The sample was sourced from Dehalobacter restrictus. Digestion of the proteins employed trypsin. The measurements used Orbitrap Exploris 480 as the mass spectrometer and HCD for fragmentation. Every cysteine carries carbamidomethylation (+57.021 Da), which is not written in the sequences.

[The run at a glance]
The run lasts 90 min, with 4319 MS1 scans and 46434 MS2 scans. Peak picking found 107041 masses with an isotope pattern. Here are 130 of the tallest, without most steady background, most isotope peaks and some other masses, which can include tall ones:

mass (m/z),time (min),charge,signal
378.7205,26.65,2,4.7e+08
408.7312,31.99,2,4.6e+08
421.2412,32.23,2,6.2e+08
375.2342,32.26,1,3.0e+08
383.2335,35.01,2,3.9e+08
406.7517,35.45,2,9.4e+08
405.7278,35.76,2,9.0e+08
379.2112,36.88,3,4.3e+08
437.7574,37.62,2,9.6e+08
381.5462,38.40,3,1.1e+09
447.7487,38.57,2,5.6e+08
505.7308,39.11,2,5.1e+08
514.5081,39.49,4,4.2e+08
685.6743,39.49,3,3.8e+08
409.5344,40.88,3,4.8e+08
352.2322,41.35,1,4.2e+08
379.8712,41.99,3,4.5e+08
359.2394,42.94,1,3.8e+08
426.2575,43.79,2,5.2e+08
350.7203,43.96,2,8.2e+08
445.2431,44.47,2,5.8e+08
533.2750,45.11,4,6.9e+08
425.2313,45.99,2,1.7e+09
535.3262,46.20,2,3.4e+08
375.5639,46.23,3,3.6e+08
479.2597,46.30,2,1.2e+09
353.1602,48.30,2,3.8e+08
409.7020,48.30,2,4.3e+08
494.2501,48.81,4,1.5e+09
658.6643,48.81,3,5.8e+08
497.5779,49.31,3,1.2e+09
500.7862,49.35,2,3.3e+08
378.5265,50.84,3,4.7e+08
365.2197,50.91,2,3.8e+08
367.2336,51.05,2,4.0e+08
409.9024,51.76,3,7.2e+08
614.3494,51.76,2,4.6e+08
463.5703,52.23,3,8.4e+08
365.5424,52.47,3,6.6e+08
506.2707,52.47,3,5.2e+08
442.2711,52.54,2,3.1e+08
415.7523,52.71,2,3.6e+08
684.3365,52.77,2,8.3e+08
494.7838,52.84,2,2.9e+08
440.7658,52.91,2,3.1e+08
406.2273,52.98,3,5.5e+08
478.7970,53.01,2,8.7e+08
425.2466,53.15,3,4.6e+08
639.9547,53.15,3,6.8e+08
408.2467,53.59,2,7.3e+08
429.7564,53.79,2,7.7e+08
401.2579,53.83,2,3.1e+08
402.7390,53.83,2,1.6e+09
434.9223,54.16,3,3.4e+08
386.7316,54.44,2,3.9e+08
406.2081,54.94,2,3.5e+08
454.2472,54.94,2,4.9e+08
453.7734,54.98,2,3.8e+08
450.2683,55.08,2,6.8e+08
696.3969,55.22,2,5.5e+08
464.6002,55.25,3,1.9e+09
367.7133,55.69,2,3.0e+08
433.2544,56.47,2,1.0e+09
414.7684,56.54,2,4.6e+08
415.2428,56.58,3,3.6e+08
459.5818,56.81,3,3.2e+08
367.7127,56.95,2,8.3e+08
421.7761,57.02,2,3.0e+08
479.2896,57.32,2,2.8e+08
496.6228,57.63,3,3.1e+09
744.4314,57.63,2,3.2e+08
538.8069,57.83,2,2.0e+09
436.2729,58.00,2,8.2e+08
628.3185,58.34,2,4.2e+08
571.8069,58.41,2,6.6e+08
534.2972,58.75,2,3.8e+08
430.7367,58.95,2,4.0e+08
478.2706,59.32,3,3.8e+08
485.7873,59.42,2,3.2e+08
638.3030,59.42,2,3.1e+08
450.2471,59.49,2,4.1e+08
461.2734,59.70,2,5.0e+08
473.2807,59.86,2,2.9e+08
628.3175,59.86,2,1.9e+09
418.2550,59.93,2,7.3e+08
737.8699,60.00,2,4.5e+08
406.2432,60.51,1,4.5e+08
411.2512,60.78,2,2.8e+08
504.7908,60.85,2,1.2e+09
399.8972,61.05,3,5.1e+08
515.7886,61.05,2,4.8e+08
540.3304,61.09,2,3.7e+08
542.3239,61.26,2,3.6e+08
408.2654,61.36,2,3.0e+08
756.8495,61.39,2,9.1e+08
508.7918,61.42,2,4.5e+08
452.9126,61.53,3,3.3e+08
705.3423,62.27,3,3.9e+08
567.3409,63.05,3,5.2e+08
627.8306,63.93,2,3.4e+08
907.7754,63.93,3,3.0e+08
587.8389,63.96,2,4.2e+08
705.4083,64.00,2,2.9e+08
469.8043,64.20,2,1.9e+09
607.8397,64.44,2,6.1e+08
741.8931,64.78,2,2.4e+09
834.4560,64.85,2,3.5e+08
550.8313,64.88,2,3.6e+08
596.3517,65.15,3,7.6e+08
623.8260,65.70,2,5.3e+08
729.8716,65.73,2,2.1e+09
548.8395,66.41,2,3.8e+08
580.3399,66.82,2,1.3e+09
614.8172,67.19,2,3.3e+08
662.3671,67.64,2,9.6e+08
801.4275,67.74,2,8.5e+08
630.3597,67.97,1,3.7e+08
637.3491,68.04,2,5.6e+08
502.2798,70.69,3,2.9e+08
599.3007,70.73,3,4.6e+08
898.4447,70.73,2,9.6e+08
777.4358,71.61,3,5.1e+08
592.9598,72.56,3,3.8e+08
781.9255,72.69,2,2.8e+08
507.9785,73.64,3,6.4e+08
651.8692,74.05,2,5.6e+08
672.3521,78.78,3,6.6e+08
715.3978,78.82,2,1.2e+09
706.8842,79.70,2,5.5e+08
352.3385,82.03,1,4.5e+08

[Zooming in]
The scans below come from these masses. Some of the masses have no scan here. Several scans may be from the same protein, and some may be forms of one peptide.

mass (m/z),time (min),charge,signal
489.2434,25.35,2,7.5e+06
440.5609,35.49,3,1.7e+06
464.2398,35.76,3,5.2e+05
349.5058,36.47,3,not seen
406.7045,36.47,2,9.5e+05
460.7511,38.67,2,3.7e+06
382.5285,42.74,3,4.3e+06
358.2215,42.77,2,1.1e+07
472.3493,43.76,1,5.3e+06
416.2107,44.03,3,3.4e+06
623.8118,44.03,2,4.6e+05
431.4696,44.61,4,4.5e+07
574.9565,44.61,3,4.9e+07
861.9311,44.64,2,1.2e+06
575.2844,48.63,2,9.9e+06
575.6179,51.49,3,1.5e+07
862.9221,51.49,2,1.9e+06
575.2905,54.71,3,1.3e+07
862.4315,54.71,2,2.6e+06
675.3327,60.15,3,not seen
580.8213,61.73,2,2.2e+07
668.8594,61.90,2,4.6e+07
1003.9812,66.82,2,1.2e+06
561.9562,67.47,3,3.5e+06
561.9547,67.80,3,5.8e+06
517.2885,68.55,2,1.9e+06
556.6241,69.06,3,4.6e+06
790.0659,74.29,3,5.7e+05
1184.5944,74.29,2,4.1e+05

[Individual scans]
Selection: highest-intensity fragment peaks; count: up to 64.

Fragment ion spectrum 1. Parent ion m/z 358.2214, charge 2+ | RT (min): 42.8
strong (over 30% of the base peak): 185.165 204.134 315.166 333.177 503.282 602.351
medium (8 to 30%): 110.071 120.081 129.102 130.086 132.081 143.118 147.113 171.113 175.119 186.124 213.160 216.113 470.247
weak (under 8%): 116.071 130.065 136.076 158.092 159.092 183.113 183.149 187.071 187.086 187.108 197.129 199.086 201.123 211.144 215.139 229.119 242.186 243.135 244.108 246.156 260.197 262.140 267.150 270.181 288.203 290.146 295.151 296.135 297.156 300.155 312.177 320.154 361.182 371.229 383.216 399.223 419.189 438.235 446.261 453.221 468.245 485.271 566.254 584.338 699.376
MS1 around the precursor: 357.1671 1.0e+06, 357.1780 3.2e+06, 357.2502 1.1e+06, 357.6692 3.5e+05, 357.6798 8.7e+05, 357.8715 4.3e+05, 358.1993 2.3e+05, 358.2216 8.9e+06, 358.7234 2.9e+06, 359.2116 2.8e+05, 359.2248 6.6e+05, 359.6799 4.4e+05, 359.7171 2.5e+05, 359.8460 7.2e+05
Fragment matches: 129.102 -> y1-H2O, 130.086 -> y1-NH3, 143.118 -> int(GI-CO), 147.113 -> y1, 171.113 -> int(GI), 185.165 -> a2, 186.124 -> y2-H2O, 187.071 -> int(EG), 187.108 -> y2-NH3, 204.134 -> y2, 213.160 -> b2, 215.139 -> int(IE-CO), 242.186 -> a3, 243.135 -> int(IE), 270.181 -> b3, 300.155 -> int(GIE), 315.166 -> y3-H2O, 333.177 -> y3, 399.223 -> int(VGIE), 446.261 -> y4, 485.271 -> y5-H2O, 503.282 -> y5, 584.338 -> y6-H2O, 602.351 -> y6
First choice: IVGIEGK - 95%
From: 2-isopropylmalate synthase (leuA, A0A857DJY6)

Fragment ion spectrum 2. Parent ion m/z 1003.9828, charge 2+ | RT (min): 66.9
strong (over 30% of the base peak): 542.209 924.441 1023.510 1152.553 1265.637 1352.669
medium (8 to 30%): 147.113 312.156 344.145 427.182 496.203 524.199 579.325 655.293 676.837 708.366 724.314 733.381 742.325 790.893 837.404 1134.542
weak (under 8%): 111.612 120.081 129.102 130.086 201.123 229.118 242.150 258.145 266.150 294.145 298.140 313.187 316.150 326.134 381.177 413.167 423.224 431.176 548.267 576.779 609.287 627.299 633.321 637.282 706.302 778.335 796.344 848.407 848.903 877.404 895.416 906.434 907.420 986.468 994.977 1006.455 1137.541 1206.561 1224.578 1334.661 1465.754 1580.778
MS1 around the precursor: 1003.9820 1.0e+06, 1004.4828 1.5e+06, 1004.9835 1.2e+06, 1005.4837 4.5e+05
Fragment matches: 120.081 -> Imm-F, 129.102 -> y1-H2O, 130.086 -> y1-NH3, 147.113 -> y1, 201.123 -> int(SL), 229.118 -> int(LD), 258.145 -> y2-H2O, 294.145 -> b3-H2O, 298.140 -> int(SLD-H2O), 312.156 -> b3, 316.150 -> int(SLD), 344.145 -> int(LDD), 423.224 -> y3, 427.182 -> b4, 431.176 -> int(SLDD), 524.199 -> b5-H2O, 542.209 -> b5, 576.779 -> y9++, 579.325 -> y4, 627.299 -> a6, 633.321 -> y10++, 637.282 -> b6-H2O, 655.293 -> b6, 676.837 -> y11++, 708.366 -> y5, 724.314 -> b7-H2O, 733.381 -> y12++, 742.325 -> b7, 790.893 -> y13++, 837.404 -> y6, 848.407 -> y14++, 848.903 -> y14++ M+1, 906.434 -> y7-H2O, 907.420 -> y7-NH3, 924.441 -> y7, 994.977 -> p-H2O++, 1023.510 -> y8, 1134.542 -> y9-H2O, 1152.553 -> y9, 1265.637 -> y10, 1334.661 -> y11-H2O, 1352.669 -> y11, 1465.754 -> y12, 1580.778 -> y13
First choice: (pyro)-QSLDDLSIEVSEERFEK - 99%
From: 2-isopropylmalate synthase (leuA, A0A857DJY6)

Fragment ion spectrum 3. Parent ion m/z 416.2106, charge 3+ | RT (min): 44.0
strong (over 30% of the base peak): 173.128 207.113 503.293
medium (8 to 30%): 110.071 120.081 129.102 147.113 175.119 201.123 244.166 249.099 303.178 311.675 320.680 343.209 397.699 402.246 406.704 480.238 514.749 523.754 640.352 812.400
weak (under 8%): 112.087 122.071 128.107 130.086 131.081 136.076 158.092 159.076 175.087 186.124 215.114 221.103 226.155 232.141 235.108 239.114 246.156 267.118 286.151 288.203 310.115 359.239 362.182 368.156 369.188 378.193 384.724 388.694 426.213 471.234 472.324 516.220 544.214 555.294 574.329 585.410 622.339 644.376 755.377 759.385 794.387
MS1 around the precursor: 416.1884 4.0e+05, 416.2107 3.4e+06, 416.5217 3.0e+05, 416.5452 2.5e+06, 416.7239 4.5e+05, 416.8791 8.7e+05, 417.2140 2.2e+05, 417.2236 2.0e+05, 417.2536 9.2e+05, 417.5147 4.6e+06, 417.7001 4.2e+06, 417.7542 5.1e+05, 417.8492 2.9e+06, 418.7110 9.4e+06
Fragment matches: 110.071 -> Imm-H, 112.087 -> Imm-R-NH3, 120.081 -> Imm-F, 158.092 -> y1-NH3, 173.128 -> a2, 175.119 -> y1, 201.123 -> b2, 207.113 -> int(SF-CO), 215.114 -> y2-NH3, 221.103 -> int(HT-H2O), 232.141 -> y2, 235.108 -> int(SF), 239.114 -> int(HT), 286.151 -> y3-NH3, 303.178 -> y3, 310.115 -> int(GDH), 311.675 -> y6-H2O++, 320.680 -> y6++, 369.188 -> y7-H2O++, 378.193 -> y7++, 397.699 -> y8-H2O++, 402.246 -> y4, 406.704 -> y8++, 471.234 -> y9-H2O++, 480.238 -> y9++, 503.293 -> y5, 514.749 -> y10-H2O++, 523.754 -> y10++, 622.339 -> y6-H2O, 640.352 -> y6, 755.377 -> y7, 794.387 -> y8-H2O, 812.400 -> y8
First choice: TVSFGDHTVAGR - 99%
From: 2-isopropylmalate synthase (leuA, A0A857DJY6)

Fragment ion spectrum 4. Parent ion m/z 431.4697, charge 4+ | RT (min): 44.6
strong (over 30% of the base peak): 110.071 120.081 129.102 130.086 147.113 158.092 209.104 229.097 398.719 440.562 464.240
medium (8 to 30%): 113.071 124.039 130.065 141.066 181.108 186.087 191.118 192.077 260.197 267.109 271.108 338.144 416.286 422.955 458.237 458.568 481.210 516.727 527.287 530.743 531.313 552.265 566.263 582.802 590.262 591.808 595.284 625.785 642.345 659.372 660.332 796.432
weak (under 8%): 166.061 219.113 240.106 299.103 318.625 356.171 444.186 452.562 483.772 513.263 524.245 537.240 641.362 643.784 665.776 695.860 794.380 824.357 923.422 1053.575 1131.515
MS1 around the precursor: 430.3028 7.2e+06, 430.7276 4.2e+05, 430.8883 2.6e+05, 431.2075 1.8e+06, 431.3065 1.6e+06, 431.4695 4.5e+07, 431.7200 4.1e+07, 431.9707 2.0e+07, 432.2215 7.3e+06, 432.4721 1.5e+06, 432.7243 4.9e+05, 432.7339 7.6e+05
Fragment matches: 110.071 -> Imm-H, 120.081 -> Imm-F, 129.102 -> y1-H2O, 130.086 -> y1-NH3, 147.113 -> y1, 158.092 -> a2, 181.108 -> int(AH-CO), 186.087 -> b2, 191.118 -> int(AF-CO), 209.104 -> int(AH), 219.113 -> int(AF), 260.197 -> y2, 267.109 -> int(HE), 338.144 -> int(AHE), 356.171 -> int(FAH), 398.719 -> y7++, 416.286 -> y4, 440.562 -> y12+++, 464.240 -> y13+++, 483.772 -> y9++, 513.263 -> y14+++, 527.287 -> y10++, 531.313 -> y5, 582.802 -> y11-H2O++, 591.808 -> y11++, 641.362 -> y6-H2O, 642.345 -> y6-NH3, 659.372 -> y6, 695.860 -> y13++, 796.432 -> y7, 1053.575 -> y10
First choice: NAFAHESGIHQDGVLK - 99%
From: 2-isopropylmalate synthase (leuA, A0A857DJY6)

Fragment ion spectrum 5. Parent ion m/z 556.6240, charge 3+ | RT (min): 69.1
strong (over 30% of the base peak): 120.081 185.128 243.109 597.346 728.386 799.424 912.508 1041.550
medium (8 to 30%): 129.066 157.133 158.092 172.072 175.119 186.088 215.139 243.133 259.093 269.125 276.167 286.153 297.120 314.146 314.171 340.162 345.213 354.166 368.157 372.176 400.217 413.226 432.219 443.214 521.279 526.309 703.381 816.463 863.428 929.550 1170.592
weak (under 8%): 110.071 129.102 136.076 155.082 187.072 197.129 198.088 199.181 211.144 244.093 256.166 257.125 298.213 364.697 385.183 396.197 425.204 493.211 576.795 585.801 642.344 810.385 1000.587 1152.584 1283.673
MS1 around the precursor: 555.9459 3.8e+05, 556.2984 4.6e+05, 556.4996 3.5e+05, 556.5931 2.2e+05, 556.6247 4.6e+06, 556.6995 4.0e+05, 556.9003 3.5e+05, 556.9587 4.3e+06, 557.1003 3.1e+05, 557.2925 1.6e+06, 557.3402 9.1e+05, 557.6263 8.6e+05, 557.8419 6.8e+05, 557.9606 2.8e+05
Fragment matches: 110.071 -> Imm-H, 129.066 -> b2, 158.092 -> y1-NH3, 172.072 -> int(GN), 175.119 -> y1, 186.088 -> int(NA), 215.139 -> int(LE-CO), 243.109 -> b3, 243.133 -> int(LE), 256.166 -> int(AAL), 257.125 -> int(NAA), 259.093 -> int(EE), 276.167 -> y2, 286.153 -> a4, 297.120 -> b4-NH3, 314.146 -> b4, 314.171 -> int(ALE), 354.166 -> int(LEE-H2O), 364.697 -> y6++, 368.157 -> b5-NH3, 372.176 -> int(LEE), 385.183 -> b5, 396.197 -> y3-NH3, 400.217 -> y7++, 413.226 -> y3, 443.214 -> int(ALEE), 521.279 -> y9++, 526.309 -> y4, 576.795 -> y10-H2O++, 585.801 -> y10++, 597.346 -> y5, 642.344 -> y11++, 728.386 -> y6, 799.424 -> y7, 912.508 -> y8, 1041.550 -> y9, 1152.584 -> y10-H2O, 1170.592 -> y10, 1283.673 -> y11
First choice: AGNAALEELAMALHTR - 99%
From: 2-isopropylmalate synthase (leuA, A0A857DJY6)
Likely also present: IALLNLMPTK [z=2] - 185.128 -> b2, 298.213 -> b3, 345.213 -> y3, 703.381 -> y6, 816.463 -> y7, 929.550 -> y8, 1000.587 -> y9

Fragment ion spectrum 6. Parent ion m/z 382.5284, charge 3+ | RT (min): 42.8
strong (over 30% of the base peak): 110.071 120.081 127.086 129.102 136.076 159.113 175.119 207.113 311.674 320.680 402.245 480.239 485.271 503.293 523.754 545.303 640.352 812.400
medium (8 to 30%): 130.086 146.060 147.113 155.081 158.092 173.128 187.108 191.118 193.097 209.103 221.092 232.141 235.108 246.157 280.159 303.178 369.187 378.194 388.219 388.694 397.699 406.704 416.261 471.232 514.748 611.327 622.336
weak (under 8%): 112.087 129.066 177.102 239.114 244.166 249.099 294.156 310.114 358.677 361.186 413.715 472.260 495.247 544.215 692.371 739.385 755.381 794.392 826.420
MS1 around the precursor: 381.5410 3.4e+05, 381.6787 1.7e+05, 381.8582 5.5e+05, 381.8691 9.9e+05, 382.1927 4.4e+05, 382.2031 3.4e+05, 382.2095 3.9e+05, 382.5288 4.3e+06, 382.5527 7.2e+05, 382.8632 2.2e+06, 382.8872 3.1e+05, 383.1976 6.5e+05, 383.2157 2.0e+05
Compared with scan 3, the neutral mass is about 101.05 Da lighter. Recurring here: that scan's y6, y6++, y7, y7++, y8, y8++, y9++ and y10++.
Fragment matches: 110.071 -> Imm-H, 112.087 -> Imm-R-NH3, 120.081 -> Imm-F, 129.066 -> int(AG), 158.092 -> y1-NH3, 159.113 -> a2, 175.119 -> y1, 187.108 -> b2, 207.113 -> int(SF-CO), 232.141 -> y2, 235.108 -> int(SF), 239.114 -> int(HT), 303.178 -> y3, 310.114 -> int(GDH), 311.674 -> y6-H2O++, 320.680 -> y6++, 369.187 -> y7-H2O++, 378.194 -> y7++, 397.699 -> y8-H2O++, 402.245 -> y4, 406.704 -> y8++, 471.232 -> y9-H2O++, 480.239 -> y9++, 503.293 -> y5, 514.748 -> y10-H2O++, 523.754 -> y10++, 622.336 -> y6-H2O, 640.352 -> y6, 755.381 -> y7, 794.392 -> y8-H2O, 812.400 -> y8
First choice: VSFGDHTVAGR - 99%
From: 2-isopropylmalate synthase (leuA, A0A857DJY6)

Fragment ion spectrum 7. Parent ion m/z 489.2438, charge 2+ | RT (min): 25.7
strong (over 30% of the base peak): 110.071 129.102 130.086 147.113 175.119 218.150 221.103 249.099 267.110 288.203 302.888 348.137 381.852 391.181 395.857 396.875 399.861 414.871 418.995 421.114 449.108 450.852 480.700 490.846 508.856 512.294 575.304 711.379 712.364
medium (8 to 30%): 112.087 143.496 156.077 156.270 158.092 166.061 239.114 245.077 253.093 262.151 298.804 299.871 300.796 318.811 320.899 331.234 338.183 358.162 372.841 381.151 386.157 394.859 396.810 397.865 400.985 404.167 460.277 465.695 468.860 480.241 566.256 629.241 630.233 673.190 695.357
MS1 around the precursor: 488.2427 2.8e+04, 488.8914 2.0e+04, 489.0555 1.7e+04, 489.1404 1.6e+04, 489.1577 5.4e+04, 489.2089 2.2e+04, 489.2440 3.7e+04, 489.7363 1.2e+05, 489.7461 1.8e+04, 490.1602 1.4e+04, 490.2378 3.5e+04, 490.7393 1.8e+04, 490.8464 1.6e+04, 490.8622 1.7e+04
Fragment matches: 110.071 -> Imm-H, 129.102 -> y1-H2O, 130.086 -> y1-NH3, 147.113 -> y1, 218.150 -> y2, 239.114 -> a2, 249.099 -> b2-H2O, 267.110 -> b2, 331.234 -> y3, 381.151 -> int(HNE), 386.157 -> b3-H2O, 404.167 -> b3, 460.277 -> y4, 480.241 -> p-H2O++, 629.241 -> b5-H2O, 630.233 -> b5-NH3, 711.379 -> y6
First choice: EHHNELAK - 99%
From: 2-isopropylmalate synthase (leuA, A0A857DJY6)

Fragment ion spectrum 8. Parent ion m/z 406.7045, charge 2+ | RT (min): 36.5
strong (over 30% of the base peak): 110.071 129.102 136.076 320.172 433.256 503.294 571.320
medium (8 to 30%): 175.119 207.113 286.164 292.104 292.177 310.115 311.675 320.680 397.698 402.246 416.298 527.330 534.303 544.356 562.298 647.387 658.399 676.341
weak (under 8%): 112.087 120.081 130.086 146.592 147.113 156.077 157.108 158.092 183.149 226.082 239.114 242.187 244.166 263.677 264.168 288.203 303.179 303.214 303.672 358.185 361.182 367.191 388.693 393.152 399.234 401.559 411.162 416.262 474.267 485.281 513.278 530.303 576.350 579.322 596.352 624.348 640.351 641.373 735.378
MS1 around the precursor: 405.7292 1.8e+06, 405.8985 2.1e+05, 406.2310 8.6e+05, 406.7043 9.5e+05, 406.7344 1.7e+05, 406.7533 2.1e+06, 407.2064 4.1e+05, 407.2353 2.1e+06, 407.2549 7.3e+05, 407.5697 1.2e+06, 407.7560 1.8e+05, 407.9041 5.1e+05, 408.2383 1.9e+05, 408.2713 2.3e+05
Relative to scan 6, this peptide measures about 333.17 Da lighter. Recurring here: scan 6's y1, y3, y4, y5, y6 and y6++.
Fragment matches: 110.071 -> Imm-H, 112.087 -> Imm-R-NH3, 157.108 -> y1-H2O, 158.092 -> y1-NH3, 175.119 -> y1, 292.104 -> b3-H2O, 303.179 -> y3, 310.115 -> b3, 311.675 -> y6-H2O++, 320.680 -> y6++, 393.152 -> b4-H2O, 397.698 -> p-H2O++, 402.246 -> y4, 411.162 -> b4, 485.281 -> y5-H2O, 503.294 -> y5, 640.351 -> y6
First choice: GDHTVAGR - 98%
From: 2-isopropylmalate synthase (leuA, A0A857DJY6)

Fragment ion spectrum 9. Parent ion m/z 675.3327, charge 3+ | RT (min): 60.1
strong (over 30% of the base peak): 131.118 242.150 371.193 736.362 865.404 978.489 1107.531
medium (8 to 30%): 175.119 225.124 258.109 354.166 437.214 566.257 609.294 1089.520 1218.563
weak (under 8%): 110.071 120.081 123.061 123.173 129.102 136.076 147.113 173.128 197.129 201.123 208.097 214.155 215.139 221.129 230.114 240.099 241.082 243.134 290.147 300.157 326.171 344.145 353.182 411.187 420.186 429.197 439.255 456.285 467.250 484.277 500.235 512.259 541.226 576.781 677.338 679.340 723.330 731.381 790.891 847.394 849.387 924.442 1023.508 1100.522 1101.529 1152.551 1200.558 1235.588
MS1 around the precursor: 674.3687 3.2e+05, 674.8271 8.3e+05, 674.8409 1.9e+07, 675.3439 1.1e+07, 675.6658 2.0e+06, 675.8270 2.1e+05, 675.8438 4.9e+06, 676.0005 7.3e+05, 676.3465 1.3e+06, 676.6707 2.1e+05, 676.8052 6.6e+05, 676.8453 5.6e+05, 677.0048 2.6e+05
Compared with scan 2, this peptide measures about 17.03 Da heavier. Shared peaks include that scan's y1, y7, y8, y9, y9++ and y13++.
Fragment matches: 120.081 -> Imm-F, 129.102 -> y1-H2O, 147.113 -> y1, 512.259 -> y8++, 541.226 -> b5-H2O, 576.781 -> y9++, 790.891 -> y13++, 924.442 -> y7, 1023.508 -> y8, 1152.551 -> y9
First choice: QSLDDLSIEVSEERFEK - 85%; else another sequence or form - 15%
From: 2-isopropylmalate synthase (leuA, A0A857DJY6)
Likely also present: LQEIEGLEFDR [z=2] - 175.119 -> y1, 242.150 -> b2, 290.147 -> y2, 371.193 -> b3, 437.214 -> y3, 484.277 -> b4, 566.257 -> y4, 679.340 -> y5, 736.362 -> y6, 865.404 -> y7, 978.489 -> y8, 1107.531 -> y9, 1235.588 -> y10

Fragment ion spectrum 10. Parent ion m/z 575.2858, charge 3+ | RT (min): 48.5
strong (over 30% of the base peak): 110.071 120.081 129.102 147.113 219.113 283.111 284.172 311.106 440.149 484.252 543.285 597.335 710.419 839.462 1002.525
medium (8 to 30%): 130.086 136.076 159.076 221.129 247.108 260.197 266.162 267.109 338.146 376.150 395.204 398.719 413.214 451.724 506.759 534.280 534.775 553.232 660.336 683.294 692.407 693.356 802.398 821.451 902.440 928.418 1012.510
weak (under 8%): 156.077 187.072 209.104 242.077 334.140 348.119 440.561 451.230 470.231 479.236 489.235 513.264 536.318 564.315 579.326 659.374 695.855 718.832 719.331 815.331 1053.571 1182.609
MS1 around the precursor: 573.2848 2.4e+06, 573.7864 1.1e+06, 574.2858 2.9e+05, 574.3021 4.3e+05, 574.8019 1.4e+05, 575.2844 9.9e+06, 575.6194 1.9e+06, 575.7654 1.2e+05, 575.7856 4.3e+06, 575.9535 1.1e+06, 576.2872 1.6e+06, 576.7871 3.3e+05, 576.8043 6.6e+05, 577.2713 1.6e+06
Against scan 4, this peptide measures about 0.99 Da heavier. Recurring here: scan 4's y1, y2, y6, y7++, y10, y13++ and y14+++. Shifted by that mass: scan 4's b2 to 187.072.
Fragment matches: 110.071 -> Imm-H, 120.081 -> Imm-F, 129.102 -> y1-H2O, 130.086 -> y1-NH3, 147.113 -> y1, 159.076 -> a2, 187.072 -> b2, 260.197 -> y2, 266.162 -> y5++, 334.140 -> b3, 338.146 -> int(AHE), 395.204 -> int(SGIH), 398.719 -> y7++, 513.264 -> y14+++, 659.374 -> y6, 660.336 -> y12++, 683.294 -> b13++, 695.855 -> y13++, 815.331 -> b8, 928.418 -> b9, 1053.571 -> y10, 1182.609 -> y11
First choice: N(deam)AFAHESGIHQDGVLK - 98%
From: 2-isopropylmalate synthase (leuA, A0A857DJY6)

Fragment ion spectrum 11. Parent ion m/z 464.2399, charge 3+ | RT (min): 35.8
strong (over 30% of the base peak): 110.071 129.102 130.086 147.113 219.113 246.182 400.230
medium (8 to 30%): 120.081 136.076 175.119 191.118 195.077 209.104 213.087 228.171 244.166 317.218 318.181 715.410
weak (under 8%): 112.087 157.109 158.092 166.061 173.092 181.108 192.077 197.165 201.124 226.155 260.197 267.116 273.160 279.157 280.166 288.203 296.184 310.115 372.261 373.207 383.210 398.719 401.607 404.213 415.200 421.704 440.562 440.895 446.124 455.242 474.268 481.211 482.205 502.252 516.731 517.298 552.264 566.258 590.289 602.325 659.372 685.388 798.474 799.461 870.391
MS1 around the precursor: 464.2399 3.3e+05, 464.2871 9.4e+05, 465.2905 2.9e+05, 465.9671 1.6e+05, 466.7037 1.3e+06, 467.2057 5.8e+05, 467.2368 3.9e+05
Compared with scan 4, this peptide measures about 332.15 Da lighter. The peaks in common include that scan's y1, y2, y6, y7++ and y12+++.
Fragment matches: 110.071 -> Imm-H, 129.102 -> y1-H2O, 130.086 -> y1-NH3, 147.113 -> y1, 181.108 -> a2, 209.104 -> b2, 260.197 -> y2, 398.719 -> y7++, 421.704 -> b8-H2O++, 440.562 -> y12+++, 440.895 -> y12+++ M+1, 482.205 -> b5, 516.731 -> b10++, 566.258 -> b11++, 659.372 -> y6
First choice: AHESGIHQDGVLK - 99%
From: 2-isopropylmalate synthase (leuA, A0A857DJY6)

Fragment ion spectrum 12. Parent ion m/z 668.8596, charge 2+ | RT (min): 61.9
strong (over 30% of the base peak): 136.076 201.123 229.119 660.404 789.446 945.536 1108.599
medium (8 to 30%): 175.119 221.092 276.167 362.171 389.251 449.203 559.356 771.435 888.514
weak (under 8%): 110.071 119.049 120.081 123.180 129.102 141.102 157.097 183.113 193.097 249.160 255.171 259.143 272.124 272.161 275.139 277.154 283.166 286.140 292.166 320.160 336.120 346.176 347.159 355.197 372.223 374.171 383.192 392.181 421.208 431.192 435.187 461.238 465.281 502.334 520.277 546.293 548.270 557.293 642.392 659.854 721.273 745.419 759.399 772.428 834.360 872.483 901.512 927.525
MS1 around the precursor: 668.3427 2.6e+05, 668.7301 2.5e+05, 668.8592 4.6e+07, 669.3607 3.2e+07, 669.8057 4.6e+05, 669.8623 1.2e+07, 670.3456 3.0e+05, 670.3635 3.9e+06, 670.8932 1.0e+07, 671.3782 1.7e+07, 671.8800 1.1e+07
Fragment matches: 129.102 -> int(GV-CO), 136.076 -> Imm-Y, 157.097 -> int(GV), 175.119 -> y1, 193.097 -> int(YG-CO), 201.123 -> a2, 221.092 -> int(YG), 229.119 -> b2, 249.160 -> int(LY-CO), 259.143 -> y2-NH3, 272.161 -> int(TGI), 276.167 -> y2, 277.154 -> int(LY), 286.140 -> int(GVE), 320.160 -> int(YGV), 372.223 -> y3-NH3, 374.171 -> b3-H2O, 389.251 -> y3, 392.181 -> b3, 421.208 -> a4, 431.192 -> b4-H2O, 449.203 -> b4, 502.334 -> y4, 520.277 -> a5, 546.293 -> y10-NH3++, 548.270 -> b5, 559.356 -> y5, 642.392 -> y6-H2O, 659.854 -> p-H2O++, 660.404 -> y6, 771.435 -> y7-H2O, 789.446 -> y7, 888.514 -> y8, 927.525 -> y9-H2O, 945.536 -> y9, 1108.599 -> y10
First choice: DLYGVETGIITR - 99%
From: 2-isopropylmalate synthase (leuA, A0A857DJY6)

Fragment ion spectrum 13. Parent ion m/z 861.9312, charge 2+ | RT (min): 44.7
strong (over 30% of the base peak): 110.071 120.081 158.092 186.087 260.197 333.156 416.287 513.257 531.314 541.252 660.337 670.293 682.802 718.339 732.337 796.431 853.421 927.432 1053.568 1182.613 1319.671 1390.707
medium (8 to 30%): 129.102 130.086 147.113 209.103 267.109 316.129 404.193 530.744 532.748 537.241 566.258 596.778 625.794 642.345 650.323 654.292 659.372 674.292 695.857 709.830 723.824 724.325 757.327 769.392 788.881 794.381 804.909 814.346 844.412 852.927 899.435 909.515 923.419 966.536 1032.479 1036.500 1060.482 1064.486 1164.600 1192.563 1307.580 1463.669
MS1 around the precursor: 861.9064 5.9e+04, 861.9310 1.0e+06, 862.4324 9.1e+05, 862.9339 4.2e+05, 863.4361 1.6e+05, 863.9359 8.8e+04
The same neutral mass as scan 4, in a different charge state and at about the same time. Shared peaks include that scan's y1, y2, y4, y5, y6, y7, y10 and y13++.
Fragment matches: 110.071 -> Imm-H, 120.081 -> Imm-F, 129.102 -> y1-H2O, 130.086 -> y1-NH3, 147.113 -> y1, 158.092 -> a2, 186.087 -> b2, 209.103 -> int(AH), 260.197 -> y2, 267.109 -> int(HE), 316.129 -> b3-NH3, 333.156 -> b3, 404.193 -> b4, 416.287 -> y4, 513.257 -> a5, 531.314 -> y5, 532.748 -> b10++, 541.252 -> b5, 596.778 -> b11++, 642.345 -> y6-NH3, 654.292 -> b12++, 659.372 -> y6, 660.337 -> y12++, 670.293 -> b6, 674.292 -> b13-NH3++, 682.802 -> b13++, 695.857 -> y13++, 723.824 -> b14-NH3++, 724.325 -> b14-NH3++ M+1, 732.337 -> b14++, 757.327 -> b7, 769.392 -> y14++, 788.881 -> b15++, 796.431 -> y7, 804.909 -> y15++, 814.346 -> b8, 852.927 -> p-H2O++, 853.421 -> p-NH3++, 899.435 -> a9, 909.515 -> y8, 927.432 -> b9, 966.536 -> y9, 1036.500 -> a10, 1053.568 -> y10, 1064.486 -> b10, 1164.600 -> y11-H2O, 1182.613 -> y11, 1307.580 -> b12, 1319.671 -> y12, 1390.707 -> y13, 1463.669 -> b14
First choice: NAFAHESGIHQDGVLK - 99%
From: 2-isopropylmalate synthase (leuA, A0A857DJY6)

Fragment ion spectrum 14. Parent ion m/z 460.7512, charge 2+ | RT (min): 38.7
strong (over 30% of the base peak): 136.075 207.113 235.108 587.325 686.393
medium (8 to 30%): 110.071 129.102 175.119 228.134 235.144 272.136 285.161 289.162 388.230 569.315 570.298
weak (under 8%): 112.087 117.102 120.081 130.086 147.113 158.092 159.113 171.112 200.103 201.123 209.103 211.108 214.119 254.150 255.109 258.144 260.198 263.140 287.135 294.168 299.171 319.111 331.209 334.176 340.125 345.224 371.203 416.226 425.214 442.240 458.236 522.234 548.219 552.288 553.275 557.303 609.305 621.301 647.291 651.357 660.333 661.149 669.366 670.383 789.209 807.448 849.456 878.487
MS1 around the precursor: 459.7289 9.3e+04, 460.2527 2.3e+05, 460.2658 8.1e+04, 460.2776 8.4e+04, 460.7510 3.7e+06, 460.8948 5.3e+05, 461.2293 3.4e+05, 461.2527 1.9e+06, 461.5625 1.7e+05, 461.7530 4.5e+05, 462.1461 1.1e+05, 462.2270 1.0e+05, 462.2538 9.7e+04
Fragment matches: 112.087 -> Imm-R-NH3, 136.075 -> Imm-Y, 158.092 -> y1-NH3, 171.112 -> int(AV), 175.119 -> y1, 200.103 -> int(QA), 207.113 -> a2, 214.119 -> int(VN), 228.134 -> int(VQ), 235.108 -> b2, 235.144 -> int(YV-CO), 263.140 -> int(YV), 272.136 -> y2-NH3, 289.162 -> y2, 294.168 -> y5++, 299.171 -> int(VQA), 334.176 -> b3, 371.203 -> y3-NH3, 388.230 -> y3, 442.240 -> y4-NH3, 570.298 -> y5-NH3, 587.325 -> y5, 669.366 -> y6-NH3, 686.393 -> y6, 849.456 -> y7
First choice: AYVQAVNR - 99%
From: 2-isopropylmalate synthase (leuA, A0A857DJY6)

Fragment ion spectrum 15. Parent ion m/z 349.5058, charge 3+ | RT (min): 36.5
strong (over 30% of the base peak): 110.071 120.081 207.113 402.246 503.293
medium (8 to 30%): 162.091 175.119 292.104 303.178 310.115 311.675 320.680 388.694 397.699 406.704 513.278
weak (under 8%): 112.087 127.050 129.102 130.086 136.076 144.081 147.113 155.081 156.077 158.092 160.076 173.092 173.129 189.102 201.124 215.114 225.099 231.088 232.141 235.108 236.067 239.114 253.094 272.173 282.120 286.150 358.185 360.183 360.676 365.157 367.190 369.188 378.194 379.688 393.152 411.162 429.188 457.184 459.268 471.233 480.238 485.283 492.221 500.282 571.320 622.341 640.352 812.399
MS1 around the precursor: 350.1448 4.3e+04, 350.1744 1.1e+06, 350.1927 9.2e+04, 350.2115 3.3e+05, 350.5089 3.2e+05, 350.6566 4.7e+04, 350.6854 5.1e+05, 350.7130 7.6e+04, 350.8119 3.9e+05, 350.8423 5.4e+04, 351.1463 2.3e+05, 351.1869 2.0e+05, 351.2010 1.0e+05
Relative to scan 6, this peptide measures about 99.07 Da lighter. Recurring here: that scan's y4, y5, y6, y6++, y7++, y8, y8++ and y9++.
Fragment matches: 110.071 -> Imm-H, 112.087 -> Imm-R-NH3, 120.081 -> Imm-F, 158.092 -> y1-NH3, 173.129 -> int(TV-CO), 175.119 -> y1, 201.124 -> int(TV), 207.113 -> a2, 215.114 -> y2-NH3, 225.099 -> int(DH-CO), 232.141 -> y2, 235.108 -> b2, 239.114 -> int(HT), 253.094 -> int(DH), 286.150 -> y3-NH3, 303.178 -> y3, 310.115 -> int(GDH), 311.675 -> y6-H2O++, 320.680 -> y6++, 369.188 -> y7-H2O++, 378.194 -> y7++, 397.699 -> y8-H2O++, 402.246 -> y4, 406.704 -> y8++, 411.162 -> int(GDHT), 457.184 -> int(FGDH), 471.233 -> y9-H2O++, 480.238 -> y9++, 485.283 -> y5-H2O, 503.293 -> y5, 622.341 -> y6-H2O, 640.352 -> y6, 812.399 -> y8
First choice: SFGDHTVAGR - 99%
From: 2-isopropylmalate synthase (leuA, A0A857DJY6)

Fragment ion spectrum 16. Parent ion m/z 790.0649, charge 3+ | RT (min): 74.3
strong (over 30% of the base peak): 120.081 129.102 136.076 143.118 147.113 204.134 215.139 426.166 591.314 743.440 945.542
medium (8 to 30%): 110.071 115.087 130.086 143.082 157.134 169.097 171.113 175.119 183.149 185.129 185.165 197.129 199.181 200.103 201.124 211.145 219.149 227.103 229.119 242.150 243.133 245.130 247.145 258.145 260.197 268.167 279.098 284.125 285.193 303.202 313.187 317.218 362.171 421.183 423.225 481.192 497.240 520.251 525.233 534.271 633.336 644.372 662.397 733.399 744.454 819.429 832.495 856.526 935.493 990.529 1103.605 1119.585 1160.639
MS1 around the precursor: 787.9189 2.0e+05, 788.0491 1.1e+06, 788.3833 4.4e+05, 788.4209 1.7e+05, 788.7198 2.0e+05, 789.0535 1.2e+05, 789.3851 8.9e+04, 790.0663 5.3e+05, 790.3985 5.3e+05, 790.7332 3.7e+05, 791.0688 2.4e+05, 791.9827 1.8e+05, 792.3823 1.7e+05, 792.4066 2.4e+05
Fragment matches: 129.102 -> y1-H2O, 130.086 -> y1-NH3, 136.076 -> Imm-Y, 147.113 -> y1, 204.134 -> y2, 242.150 -> int(AIG), 284.125 -> int(PDA), 317.218 -> y3, 481.192 -> b4, 744.454 -> y7, 935.493 -> y18-H2O++, 990.529 -> y9, 1103.605 -> y10, 1160.639 -> y11
First choice: STYEIMSPDAIGLDMNTIVLGK - 90%
From: 2-isopropylmalate synthase (leuA, A0A857DJY6)

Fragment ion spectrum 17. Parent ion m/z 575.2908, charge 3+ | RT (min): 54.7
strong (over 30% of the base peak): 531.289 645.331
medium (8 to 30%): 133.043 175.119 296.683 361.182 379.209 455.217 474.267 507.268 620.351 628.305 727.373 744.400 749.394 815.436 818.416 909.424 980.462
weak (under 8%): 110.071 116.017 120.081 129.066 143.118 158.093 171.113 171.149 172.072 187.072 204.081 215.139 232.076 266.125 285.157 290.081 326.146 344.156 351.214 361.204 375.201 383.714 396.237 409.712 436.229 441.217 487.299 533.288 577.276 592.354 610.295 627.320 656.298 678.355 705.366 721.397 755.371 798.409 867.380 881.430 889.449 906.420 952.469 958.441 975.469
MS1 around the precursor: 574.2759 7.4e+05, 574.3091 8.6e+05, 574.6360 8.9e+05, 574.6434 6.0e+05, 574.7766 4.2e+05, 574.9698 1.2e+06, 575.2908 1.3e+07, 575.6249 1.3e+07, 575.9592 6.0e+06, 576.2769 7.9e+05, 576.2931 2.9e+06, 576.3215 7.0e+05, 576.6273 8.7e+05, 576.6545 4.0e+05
Fragment matches: 110.071 -> Imm-H, 129.066 -> b2, 133.043 -> Imm-C(cam), 143.118 -> int(GI-CO), 158.093 -> y1-NH3, 171.113 -> int(GI), 172.072 -> int(NG), 175.119 -> y1, 187.072 -> int(GE), 204.081 -> int(CA-CO), 232.076 -> int(CA), 266.125 -> int(HQ), 285.157 -> int(AVN), 290.081 -> int(EC), 344.156 -> y3-NH3, 351.214 -> a4, 361.182 -> y3, 375.201 -> b7++, 379.209 -> b4, 436.229 -> int(GIHQ), 455.217 -> b8++, 474.267 -> y4, 507.268 -> b5, 531.289 -> y5, 592.354 -> a6, 620.351 -> b6, 627.320 -> y6-H2O, 628.305 -> y6-NH3, 645.331 -> y6, 721.397 -> a7, 727.373 -> y7-NH3, 744.400 -> y7, 749.394 -> b7, 798.409 -> y14++, 815.436 -> y8, 881.430 -> a8, 909.424 -> b8, 952.469 -> a9, 958.441 -> y9-NH3, 975.469 -> y9, 980.462 -> b9
First choice: AGIHQIECAVNGLGER - 99%
From: 2-isopropylmalate synthase (leuA, A0A857DJY6)

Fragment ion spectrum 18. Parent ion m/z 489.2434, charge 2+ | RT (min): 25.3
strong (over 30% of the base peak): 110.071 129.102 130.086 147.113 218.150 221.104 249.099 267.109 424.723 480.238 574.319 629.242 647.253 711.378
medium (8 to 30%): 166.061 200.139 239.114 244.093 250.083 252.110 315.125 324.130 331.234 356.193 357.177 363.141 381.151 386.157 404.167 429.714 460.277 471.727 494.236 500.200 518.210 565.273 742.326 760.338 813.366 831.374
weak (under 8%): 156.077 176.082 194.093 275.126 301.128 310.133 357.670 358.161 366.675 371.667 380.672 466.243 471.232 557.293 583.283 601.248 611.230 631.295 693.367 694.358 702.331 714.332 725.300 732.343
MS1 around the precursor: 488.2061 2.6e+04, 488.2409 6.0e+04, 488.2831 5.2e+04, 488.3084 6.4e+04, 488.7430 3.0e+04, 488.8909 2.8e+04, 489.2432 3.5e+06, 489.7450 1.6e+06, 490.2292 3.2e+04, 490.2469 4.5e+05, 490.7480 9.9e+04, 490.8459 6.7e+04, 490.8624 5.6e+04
The same precursor as scan 7 and at about the same time. Shared peaks include that scan's b2, b3, y1, y2, y3, y4 and y6.
Fragment matches: 110.071 -> Imm-H, 129.102 -> y1-H2O, 130.086 -> y1-NH3, 147.113 -> y1, 200.139 -> y2-H2O, 218.150 -> y2, 239.114 -> a2, 244.093 -> int(NE), 249.099 -> b2-H2O, 252.110 -> int(HN), 267.109 -> b2, 275.126 -> int(HH), 315.125 -> b5-H2O++, 324.130 -> b5++, 331.234 -> y3, 356.193 -> y6++, 357.177 -> int(NEL), 363.141 -> int(HNE-H2O), 371.667 -> b6-H2O++, 380.672 -> b6++, 381.151 -> int(HNE), 386.157 -> b3-H2O, 404.167 -> b3, 424.723 -> y7++, 460.277 -> y4, 480.238 -> p-H2O++, 494.236 -> int(HNEL), 500.200 -> b4-H2O, 518.210 -> b4, 557.293 -> y5-NH3, 574.319 -> y5, 629.242 -> b5-H2O, 647.253 -> b5, 693.367 -> y6-H2O, 694.358 -> y6-NH3, 711.378 -> y6, 732.343 -> a6, 742.326 -> b6-H2O, 760.338 -> b6, 813.366 -> b7-H2O, 831.374 -> b7
First choice: EHHNELAK - 99%
From: 2-isopropylmalate synthase (leuA, A0A857DJY6)

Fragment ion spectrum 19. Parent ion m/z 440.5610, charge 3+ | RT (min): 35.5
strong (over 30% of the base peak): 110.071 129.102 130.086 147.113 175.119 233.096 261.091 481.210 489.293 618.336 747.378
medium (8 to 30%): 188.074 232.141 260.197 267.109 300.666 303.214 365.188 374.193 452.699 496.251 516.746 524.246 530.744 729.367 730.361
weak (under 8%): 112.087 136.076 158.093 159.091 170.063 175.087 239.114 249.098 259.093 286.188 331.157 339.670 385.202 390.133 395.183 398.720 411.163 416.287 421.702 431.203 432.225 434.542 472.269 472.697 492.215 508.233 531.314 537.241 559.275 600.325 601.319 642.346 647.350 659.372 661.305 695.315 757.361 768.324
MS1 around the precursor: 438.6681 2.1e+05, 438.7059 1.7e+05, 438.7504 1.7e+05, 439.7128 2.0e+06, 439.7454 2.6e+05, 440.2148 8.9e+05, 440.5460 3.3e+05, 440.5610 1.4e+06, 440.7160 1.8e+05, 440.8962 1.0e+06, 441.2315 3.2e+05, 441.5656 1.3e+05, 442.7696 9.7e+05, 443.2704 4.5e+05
Relative to scan 11, this peptide measures about 71.04 Da lighter. Recurring here: that scan's y1, y2, y6 and y7++. Shifted by that mass, divided by the ion's charge: scan 11's b5 to 411.163 (b4 here), b10++ to 481.210 (b9++ here), b11++ to 530.744 (b10++ here).
Fragment matches: 110.071 -> Imm-H, 129.102 -> y1-H2O, 130.086 -> y1-NH3, 147.113 -> y1, 239.114 -> a2, 249.098 -> b2-H2O, 260.197 -> y2, 267.109 -> b2, 331.157 -> b6++, 395.183 -> b7++, 398.720 -> y7++, 411.163 -> b4, 416.287 -> y4, 452.699 -> b8++, 472.697 -> b9-NH3++, 481.210 -> b9++, 496.251 -> a5, 524.246 -> b5, 530.744 -> b10++, 531.314 -> y5, 642.346 -> y6-NH3, 659.372 -> y6, 661.305 -> b6
First choice: HESGIHQDGVLK - 99%
From: 2-isopropylmalate synthase (leuA, A0A857DJY6)

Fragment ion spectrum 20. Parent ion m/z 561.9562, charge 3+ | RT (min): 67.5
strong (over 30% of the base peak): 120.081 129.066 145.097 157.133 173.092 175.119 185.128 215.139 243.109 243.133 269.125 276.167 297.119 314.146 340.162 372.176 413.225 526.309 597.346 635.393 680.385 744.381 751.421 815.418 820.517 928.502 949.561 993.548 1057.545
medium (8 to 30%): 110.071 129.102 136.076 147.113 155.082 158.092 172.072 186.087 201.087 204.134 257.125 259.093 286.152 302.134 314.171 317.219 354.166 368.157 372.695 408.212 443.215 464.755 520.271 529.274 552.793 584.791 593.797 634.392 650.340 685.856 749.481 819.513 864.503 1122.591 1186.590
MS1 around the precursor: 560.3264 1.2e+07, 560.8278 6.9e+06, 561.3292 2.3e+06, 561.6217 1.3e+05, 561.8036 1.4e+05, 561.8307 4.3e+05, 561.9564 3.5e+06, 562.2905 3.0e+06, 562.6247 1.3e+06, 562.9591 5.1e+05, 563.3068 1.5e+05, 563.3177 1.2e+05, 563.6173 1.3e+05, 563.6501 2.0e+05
Compared with scan 5, the neutral mass is about 16.00 Da heavier. Shared peaks include scan 5's b2, b3, b4, y1, y2, y3, y4 and y5. Moved by the same mass, divided by the ion's charge: scan 5's y6 to 744.381, y6++ to 372.695, y7 to 815.418, y7++ to 408.212, y8 to 928.502.
Fragment matches: 110.071 -> Imm-H, 129.066 -> b2, 157.133 -> int(AL-CO), 158.092 -> y1-NH3, 172.072 -> int(GN), 175.119 -> y1, 185.128 -> int(AL), 186.087 -> int(NA), 215.139 -> int(LE-CO), 243.109 -> b3, 243.133 -> int(LE), 257.125 -> int(NAA), 259.093 -> int(EE), 276.167 -> y2, 286.152 -> a4, 297.119 -> b4-NH3, 314.146 -> b4, 314.171 -> int(ALE), 354.166 -> int(LEE-H2O), 368.157 -> b5-NH3, 372.176 -> int(LEE), 372.695 -> y6++, 408.212 -> y7++, 413.225 -> y3, 443.215 -> int(ALEE), 464.755 -> y8++, 520.271 -> y9-H2O++, 526.309 -> y4, 529.274 -> y9++, 584.791 -> y10-H2O++, 593.797 -> y10++, 597.346 -> y5, 650.340 -> y11++, 680.385 -> y6-CH4SO, 685.856 -> y12++, 744.381 -> y6, 751.421 -> y7-CH4SO, 815.418 -> y7, 864.503 -> y8-CH4SO, 928.502 -> y8, 993.548 -> y9-CH4SO, 1057.545 -> y9, 1122.591 -> y10-CH4SO, 1186.590 -> y10
First choice: AGNAALEELAM(ox)ALHTR - 99%
From: 2-isopropylmalate synthase (leuA, A0A857DJY6)

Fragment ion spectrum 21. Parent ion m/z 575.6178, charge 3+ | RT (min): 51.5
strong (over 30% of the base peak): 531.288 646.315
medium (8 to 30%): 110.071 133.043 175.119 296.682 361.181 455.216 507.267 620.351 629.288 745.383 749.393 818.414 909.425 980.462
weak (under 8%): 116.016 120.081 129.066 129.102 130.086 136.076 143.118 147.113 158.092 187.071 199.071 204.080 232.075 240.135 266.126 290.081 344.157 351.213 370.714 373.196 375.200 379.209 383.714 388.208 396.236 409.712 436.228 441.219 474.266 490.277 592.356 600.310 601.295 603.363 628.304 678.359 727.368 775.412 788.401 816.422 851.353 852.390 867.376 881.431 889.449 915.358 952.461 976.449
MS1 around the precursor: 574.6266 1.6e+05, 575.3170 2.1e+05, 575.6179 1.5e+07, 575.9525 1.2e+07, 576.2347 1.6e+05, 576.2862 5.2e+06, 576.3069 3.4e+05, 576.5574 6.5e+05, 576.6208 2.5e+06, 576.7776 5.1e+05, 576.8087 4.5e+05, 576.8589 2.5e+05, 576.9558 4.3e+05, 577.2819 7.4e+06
Against scan 17, this peptide measures about 0.98 Da heavier. Shared peaks include scan 17's b7++, b8, b8++, b9, y1, y3, y4 and y5. Shifted by that mass: that scan's y6 to 646.315, y7 to 745.383, y8 to 816.422, y9 to 976.449.
Fragment matches: 110.071 -> Imm-H, 129.066 -> b2, 133.043 -> Imm-C(cam), 158.092 -> y1-NH3, 175.119 -> y1, 187.071 -> int(GE), 204.080 -> int(CA-CO), 232.075 -> int(CA), 266.126 -> int(HQ), 290.081 -> int(EC), 344.157 -> y3-NH3, 351.213 -> a4, 361.181 -> y3, 373.196 -> y7++, 375.200 -> b7++, 379.209 -> b4, 436.228 -> int(GIHQ), 455.216 -> b8++, 474.266 -> y4, 507.267 -> b5, 531.288 -> y5, 592.356 -> a6, 620.351 -> b6, 628.304 -> y6-H2O, 629.288 -> y6-NH3, 646.315 -> y6, 727.368 -> y7-H2O, 745.383 -> y7, 749.393 -> b7, 816.422 -> y8, 881.431 -> a8, 909.425 -> b8, 952.461 -> a9, 976.449 -> y9, 980.462 -> b9
First choice: AGIHQIECAVN(deam)GLGER - 99%
From: 2-isopropylmalate synthase (leuA, A0A857DJY6)

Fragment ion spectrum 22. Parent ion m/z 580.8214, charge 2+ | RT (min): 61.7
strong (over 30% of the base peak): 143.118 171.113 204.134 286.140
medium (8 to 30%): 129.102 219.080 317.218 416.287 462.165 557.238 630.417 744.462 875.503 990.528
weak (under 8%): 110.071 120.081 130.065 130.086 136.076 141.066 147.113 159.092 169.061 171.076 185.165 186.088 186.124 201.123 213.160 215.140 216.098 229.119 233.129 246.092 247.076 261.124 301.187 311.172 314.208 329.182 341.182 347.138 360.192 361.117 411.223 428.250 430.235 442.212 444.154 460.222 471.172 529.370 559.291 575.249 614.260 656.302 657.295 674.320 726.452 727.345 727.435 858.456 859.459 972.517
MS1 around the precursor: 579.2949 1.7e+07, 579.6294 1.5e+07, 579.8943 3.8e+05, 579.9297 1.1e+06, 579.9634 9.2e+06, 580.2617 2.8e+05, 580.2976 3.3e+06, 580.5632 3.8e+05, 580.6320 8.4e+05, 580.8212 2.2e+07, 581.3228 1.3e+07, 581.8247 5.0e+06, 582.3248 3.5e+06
Against scan 16, this peptide measures about 1207.54 Da lighter. The peaks in common include scan 16's y1, y2, y3, y7 and y9.
Fragment matches: 129.102 -> y1-H2O, 130.086 -> y1-NH3, 143.118 -> a2, 147.113 -> y1, 171.113 -> b2, 185.165 -> int(IV-CO), 186.124 -> y2-H2O, 201.123 -> int(LD-CO), 204.134 -> y2, 213.160 -> int(IV), 215.140 -> int(TI), 216.098 -> int(NT), 219.080 -> int(DM-CO), 229.119 -> int(LD), 246.092 -> int(MN), 247.076 -> int(DM), 286.140 -> b3, 311.172 -> int(NTI-H2O), 314.208 -> int(TIV), 317.218 -> y3, 329.182 -> int(NTI), 347.138 -> int(MNT), 361.117 -> int(DMN), 416.287 -> y4, 428.250 -> int(NTIV), 460.222 -> int(MNTI), 462.165 -> int(DMNT), 529.370 -> y5, 614.260 -> b6-H2O, 630.417 -> y6, 726.452 -> y7-H2O, 727.345 -> b7-H2O, 727.435 -> y7-NH3, 744.462 -> y7, 875.503 -> y8, 972.517 -> y9-H2O, 990.528 -> y9
First choice: GLDMNTIVLGK - 99%
From: 2-isopropylmalate synthase (leuA, A0A857DJY6)

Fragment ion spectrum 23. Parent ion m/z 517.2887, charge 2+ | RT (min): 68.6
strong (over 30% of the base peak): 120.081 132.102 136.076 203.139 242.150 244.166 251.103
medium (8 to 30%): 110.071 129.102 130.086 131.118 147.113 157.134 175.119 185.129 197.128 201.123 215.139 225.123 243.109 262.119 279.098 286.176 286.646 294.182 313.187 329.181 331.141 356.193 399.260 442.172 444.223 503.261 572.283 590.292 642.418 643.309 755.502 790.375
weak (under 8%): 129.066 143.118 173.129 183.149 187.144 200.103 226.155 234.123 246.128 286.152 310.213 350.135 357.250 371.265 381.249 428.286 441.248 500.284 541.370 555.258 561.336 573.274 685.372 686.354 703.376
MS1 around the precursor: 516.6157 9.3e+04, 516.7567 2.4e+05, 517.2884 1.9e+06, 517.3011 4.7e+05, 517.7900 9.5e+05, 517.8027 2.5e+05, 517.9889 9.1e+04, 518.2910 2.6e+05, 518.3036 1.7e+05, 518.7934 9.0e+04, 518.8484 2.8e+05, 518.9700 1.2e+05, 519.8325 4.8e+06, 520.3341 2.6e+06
Fragment matches: 120.081 -> Imm-F, 132.102 -> y1, 185.129 -> y2-H2O, 203.139 -> y2, 225.123 -> b2-NH3, 242.150 -> b2, 313.187 -> y3-H2O, 329.181 -> int(SLQ), 356.193 -> b3, 503.261 -> b4, 572.283 -> b5-H2O, 590.292 -> b5, 685.372 -> b6-H2O, 686.354 -> b6-NH3, 703.376 -> b6
First choice: LQNFSLQAI - 99%
From: 2-isopropylmalate synthase (leuA, A0A857DJY6)

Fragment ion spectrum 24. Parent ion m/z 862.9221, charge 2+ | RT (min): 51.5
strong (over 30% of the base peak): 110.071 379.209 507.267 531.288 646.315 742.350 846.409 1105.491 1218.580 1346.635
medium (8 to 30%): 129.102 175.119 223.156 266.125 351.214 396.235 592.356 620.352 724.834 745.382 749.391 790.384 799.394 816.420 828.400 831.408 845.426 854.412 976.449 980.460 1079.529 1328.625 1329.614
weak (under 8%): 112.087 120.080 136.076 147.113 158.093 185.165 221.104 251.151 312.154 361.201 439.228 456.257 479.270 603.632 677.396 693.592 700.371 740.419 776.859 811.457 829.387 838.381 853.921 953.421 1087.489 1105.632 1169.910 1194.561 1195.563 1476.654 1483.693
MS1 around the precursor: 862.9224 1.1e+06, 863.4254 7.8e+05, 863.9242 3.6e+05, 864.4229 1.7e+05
Same neutral mass as scan 21, at another charge and at about the same time. Recurring here: scan 21's b7, b9, y1, y5, y6, y7, y8 and y9.
Fragment matches: 110.071 -> Imm-H, 112.087 -> Imm-R-NH3, 158.093 -> y1-NH3, 175.119 -> y1, 223.156 -> int(IH-CO), 251.151 -> int(IH), 266.125 -> int(HQ), 351.214 -> a4, 361.201 -> b4-H2O, 379.209 -> b4, 456.257 -> y4-H2O, 479.270 -> a5, 507.267 -> b5, 531.288 -> y5, 592.356 -> a6, 620.352 -> b6, 646.315 -> y6, 742.350 -> y13++, 745.382 -> y7, 749.391 -> b7, 790.384 -> y14-NH3++, 799.394 -> y8-NH3, 816.420 -> y8, 853.921 -> p-H2O++, 854.412 -> p-NH3++, 976.449 -> y9, 980.460 -> b9, 1079.529 -> b10, 1087.489 -> y10-H2O, 1105.491 -> y10, 1194.561 -> b11, 1195.563 -> b11 M+1, 1218.580 -> y11, 1328.625 -> y12-H2O, 1329.614 -> y12-NH3, 1346.635 -> y12, 1483.693 -> y13
First choice: AGIHQIECAVN(deam)GLGER - 99%
From: 2-isopropylmalate synthase (leuA, A0A857DJY6)

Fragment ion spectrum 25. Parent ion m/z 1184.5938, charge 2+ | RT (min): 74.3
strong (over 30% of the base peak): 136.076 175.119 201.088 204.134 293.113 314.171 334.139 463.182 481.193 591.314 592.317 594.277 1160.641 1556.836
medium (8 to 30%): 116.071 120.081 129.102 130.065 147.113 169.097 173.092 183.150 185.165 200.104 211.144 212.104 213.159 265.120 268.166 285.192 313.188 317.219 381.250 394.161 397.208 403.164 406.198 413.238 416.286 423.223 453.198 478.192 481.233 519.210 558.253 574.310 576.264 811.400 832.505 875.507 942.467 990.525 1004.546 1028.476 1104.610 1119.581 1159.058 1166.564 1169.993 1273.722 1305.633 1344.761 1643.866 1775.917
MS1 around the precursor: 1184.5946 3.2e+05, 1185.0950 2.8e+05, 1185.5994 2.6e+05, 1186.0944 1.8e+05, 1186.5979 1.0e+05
The same neutral mass as scan 16, in a different charge state and at about the same time. Recurring here: scan 16's b4, y1, y2, y3, y9 and y11.
Fragment matches: 129.102 -> y1-H2O, 136.076 -> Imm-Y, 147.113 -> y1, 185.165 -> int(IV-CO), 204.134 -> y2, 213.159 -> int(IV), 265.120 -> int(TY), 293.113 -> int(YE), 317.219 -> y3, 334.139 -> b3-H2O, 394.161 -> int(TYE), 397.208 -> int(PDAI), 406.198 -> int(YEI), 416.286 -> y4, 453.198 -> a4, 463.182 -> b4-H2O, 481.193 -> b4, 576.264 -> b5-H2O, 594.277 -> b5, 875.507 -> y8, 990.525 -> y9, 1160.641 -> y11, 1273.722 -> y12, 1344.761 -> y13, 1556.836 -> y15, 1643.866 -> y16
First choice: STYEIMSPDAIGLDMNTIVLGK - 99%
From: 2-isopropylmalate synthase (leuA, A0A857DJY6)

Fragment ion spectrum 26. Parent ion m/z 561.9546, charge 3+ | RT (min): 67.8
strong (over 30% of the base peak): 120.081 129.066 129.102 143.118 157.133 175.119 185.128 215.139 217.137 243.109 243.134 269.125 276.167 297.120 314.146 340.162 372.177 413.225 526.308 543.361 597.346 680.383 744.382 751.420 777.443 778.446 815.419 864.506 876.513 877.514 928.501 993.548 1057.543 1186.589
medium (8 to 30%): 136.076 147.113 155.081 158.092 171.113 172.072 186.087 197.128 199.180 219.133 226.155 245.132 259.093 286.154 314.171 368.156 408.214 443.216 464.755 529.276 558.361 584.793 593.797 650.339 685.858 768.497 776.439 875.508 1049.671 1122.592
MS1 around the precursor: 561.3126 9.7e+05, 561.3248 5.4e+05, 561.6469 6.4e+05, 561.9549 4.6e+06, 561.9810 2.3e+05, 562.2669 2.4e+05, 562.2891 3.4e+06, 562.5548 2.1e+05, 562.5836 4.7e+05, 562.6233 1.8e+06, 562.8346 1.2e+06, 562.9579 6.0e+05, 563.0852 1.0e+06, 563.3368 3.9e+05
The same precursor as scan 20 and at about the same time. The peaks in common include that scan's y8, y8++, y9, y9++, y10, y10++, y11++ and y12++.
Fragment matches: 129.066 -> b2, 157.133 -> int(AL-CO), 158.092 -> y1-NH3, 172.072 -> int(GN), 175.119 -> y1, 185.128 -> int(AL), 186.087 -> int(NA), 215.139 -> int(LE-CO), 243.109 -> b3, 243.134 -> int(LE), 259.093 -> int(EE), 276.167 -> y2, 297.120 -> b4-NH3, 314.146 -> b4, 314.171 -> int(ALE), 368.156 -> b5-NH3, 372.177 -> int(LEE), 408.214 -> y7++, 413.225 -> y3, 443.216 -> int(ALEE), 464.755 -> y8++, 526.308 -> y4, 529.276 -> y9++, 584.793 -> y10-H2O++, 593.797 -> y10++, 597.346 -> y5, 650.339 -> y11++, 680.383 -> y6-CH4SO, 685.858 -> y12++, 744.382 -> y6, 751.420 -> y7-CH4SO, 815.419 -> y7, 864.506 -> y8-CH4SO, 928.501 -> y8, 993.548 -> y9-CH4SO, 1057.543 -> y9, 1122.592 -> y10-CH4SO, 1186.589 -> y10
First choice: AGNAALEELAM(ox)ALHTR - 99%
From: 2-isopropylmalate synthase (leuA, A0A857DJY6)

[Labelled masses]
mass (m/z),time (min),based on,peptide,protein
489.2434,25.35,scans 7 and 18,EHHNELAK,leuA
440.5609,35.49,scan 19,HESGIHQDGVLK,leuA
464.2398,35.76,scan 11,AHESGIHQDGVLK,leuA
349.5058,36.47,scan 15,SFGDHTVAGR,leuA
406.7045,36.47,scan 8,GDHTVAGR,leuA
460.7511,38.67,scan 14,AYVQAVNR,leuA
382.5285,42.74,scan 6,VSFGDHTVAGR,leuA
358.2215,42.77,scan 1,IVGIEGK,leuA
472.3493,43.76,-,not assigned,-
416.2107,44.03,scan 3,TVSFGDHTVAGR,leuA
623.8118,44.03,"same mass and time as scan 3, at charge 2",TVSFGDHTVAGR,leuA
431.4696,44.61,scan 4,NAFAHESGIHQDGVLK,leuA
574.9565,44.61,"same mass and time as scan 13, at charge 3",NAFAHESGIHQDGVLK,leuA
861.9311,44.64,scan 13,NAFAHESGIHQDGVLK,leuA
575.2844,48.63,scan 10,N(deam)AFAHESGIHQDGVLK,leuA
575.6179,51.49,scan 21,AGIHQIECAVN(deam)GLGER,leuA
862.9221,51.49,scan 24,AGIHQIECAVN(deam)GLGER,leuA
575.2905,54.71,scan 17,AGIHQIECAVNGLGER,leuA
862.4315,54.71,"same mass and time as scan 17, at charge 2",AGIHQIECAVNGLGER,leuA
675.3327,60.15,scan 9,QSLDDLSIEVSEERFEK,leuA
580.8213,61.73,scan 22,GLDMNTIVLGK,leuA
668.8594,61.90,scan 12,DLYGVETGIITR,leuA
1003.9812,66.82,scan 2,(pyro)-QSLDDLSIEVSEERFEK,leuA
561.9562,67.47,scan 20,AGNAALEELAM(ox)ALHTR,leuA
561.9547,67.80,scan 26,AGNAALEELAM(ox)ALHTR,leuA
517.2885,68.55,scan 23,LQNFSLQAI,leuA
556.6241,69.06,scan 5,AGNAALEELAMALHTR,leuA
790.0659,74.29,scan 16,STYEIMSPDAIGLDMNTIVLGK,leuA
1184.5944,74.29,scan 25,STYEIMSPDAIGLDMNTIVLGK,leuA

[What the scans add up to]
- Scans 1, 2, 3, 4, 5, 6, 7, 8, 9, 10, 11, 12, 13, 14, 15, 16, 17, 18, 19, 20, 21, 22, 23, 24, 25 and 26: 17 peptides of 2-isopropylmalate synthase (leuA, A0A857DJY6). These scans cover residues 219-250, 252-263, 290-305, 308-329, 338-354, 415-422, 440-455, 468-479 and 492-499 of its 511 residues.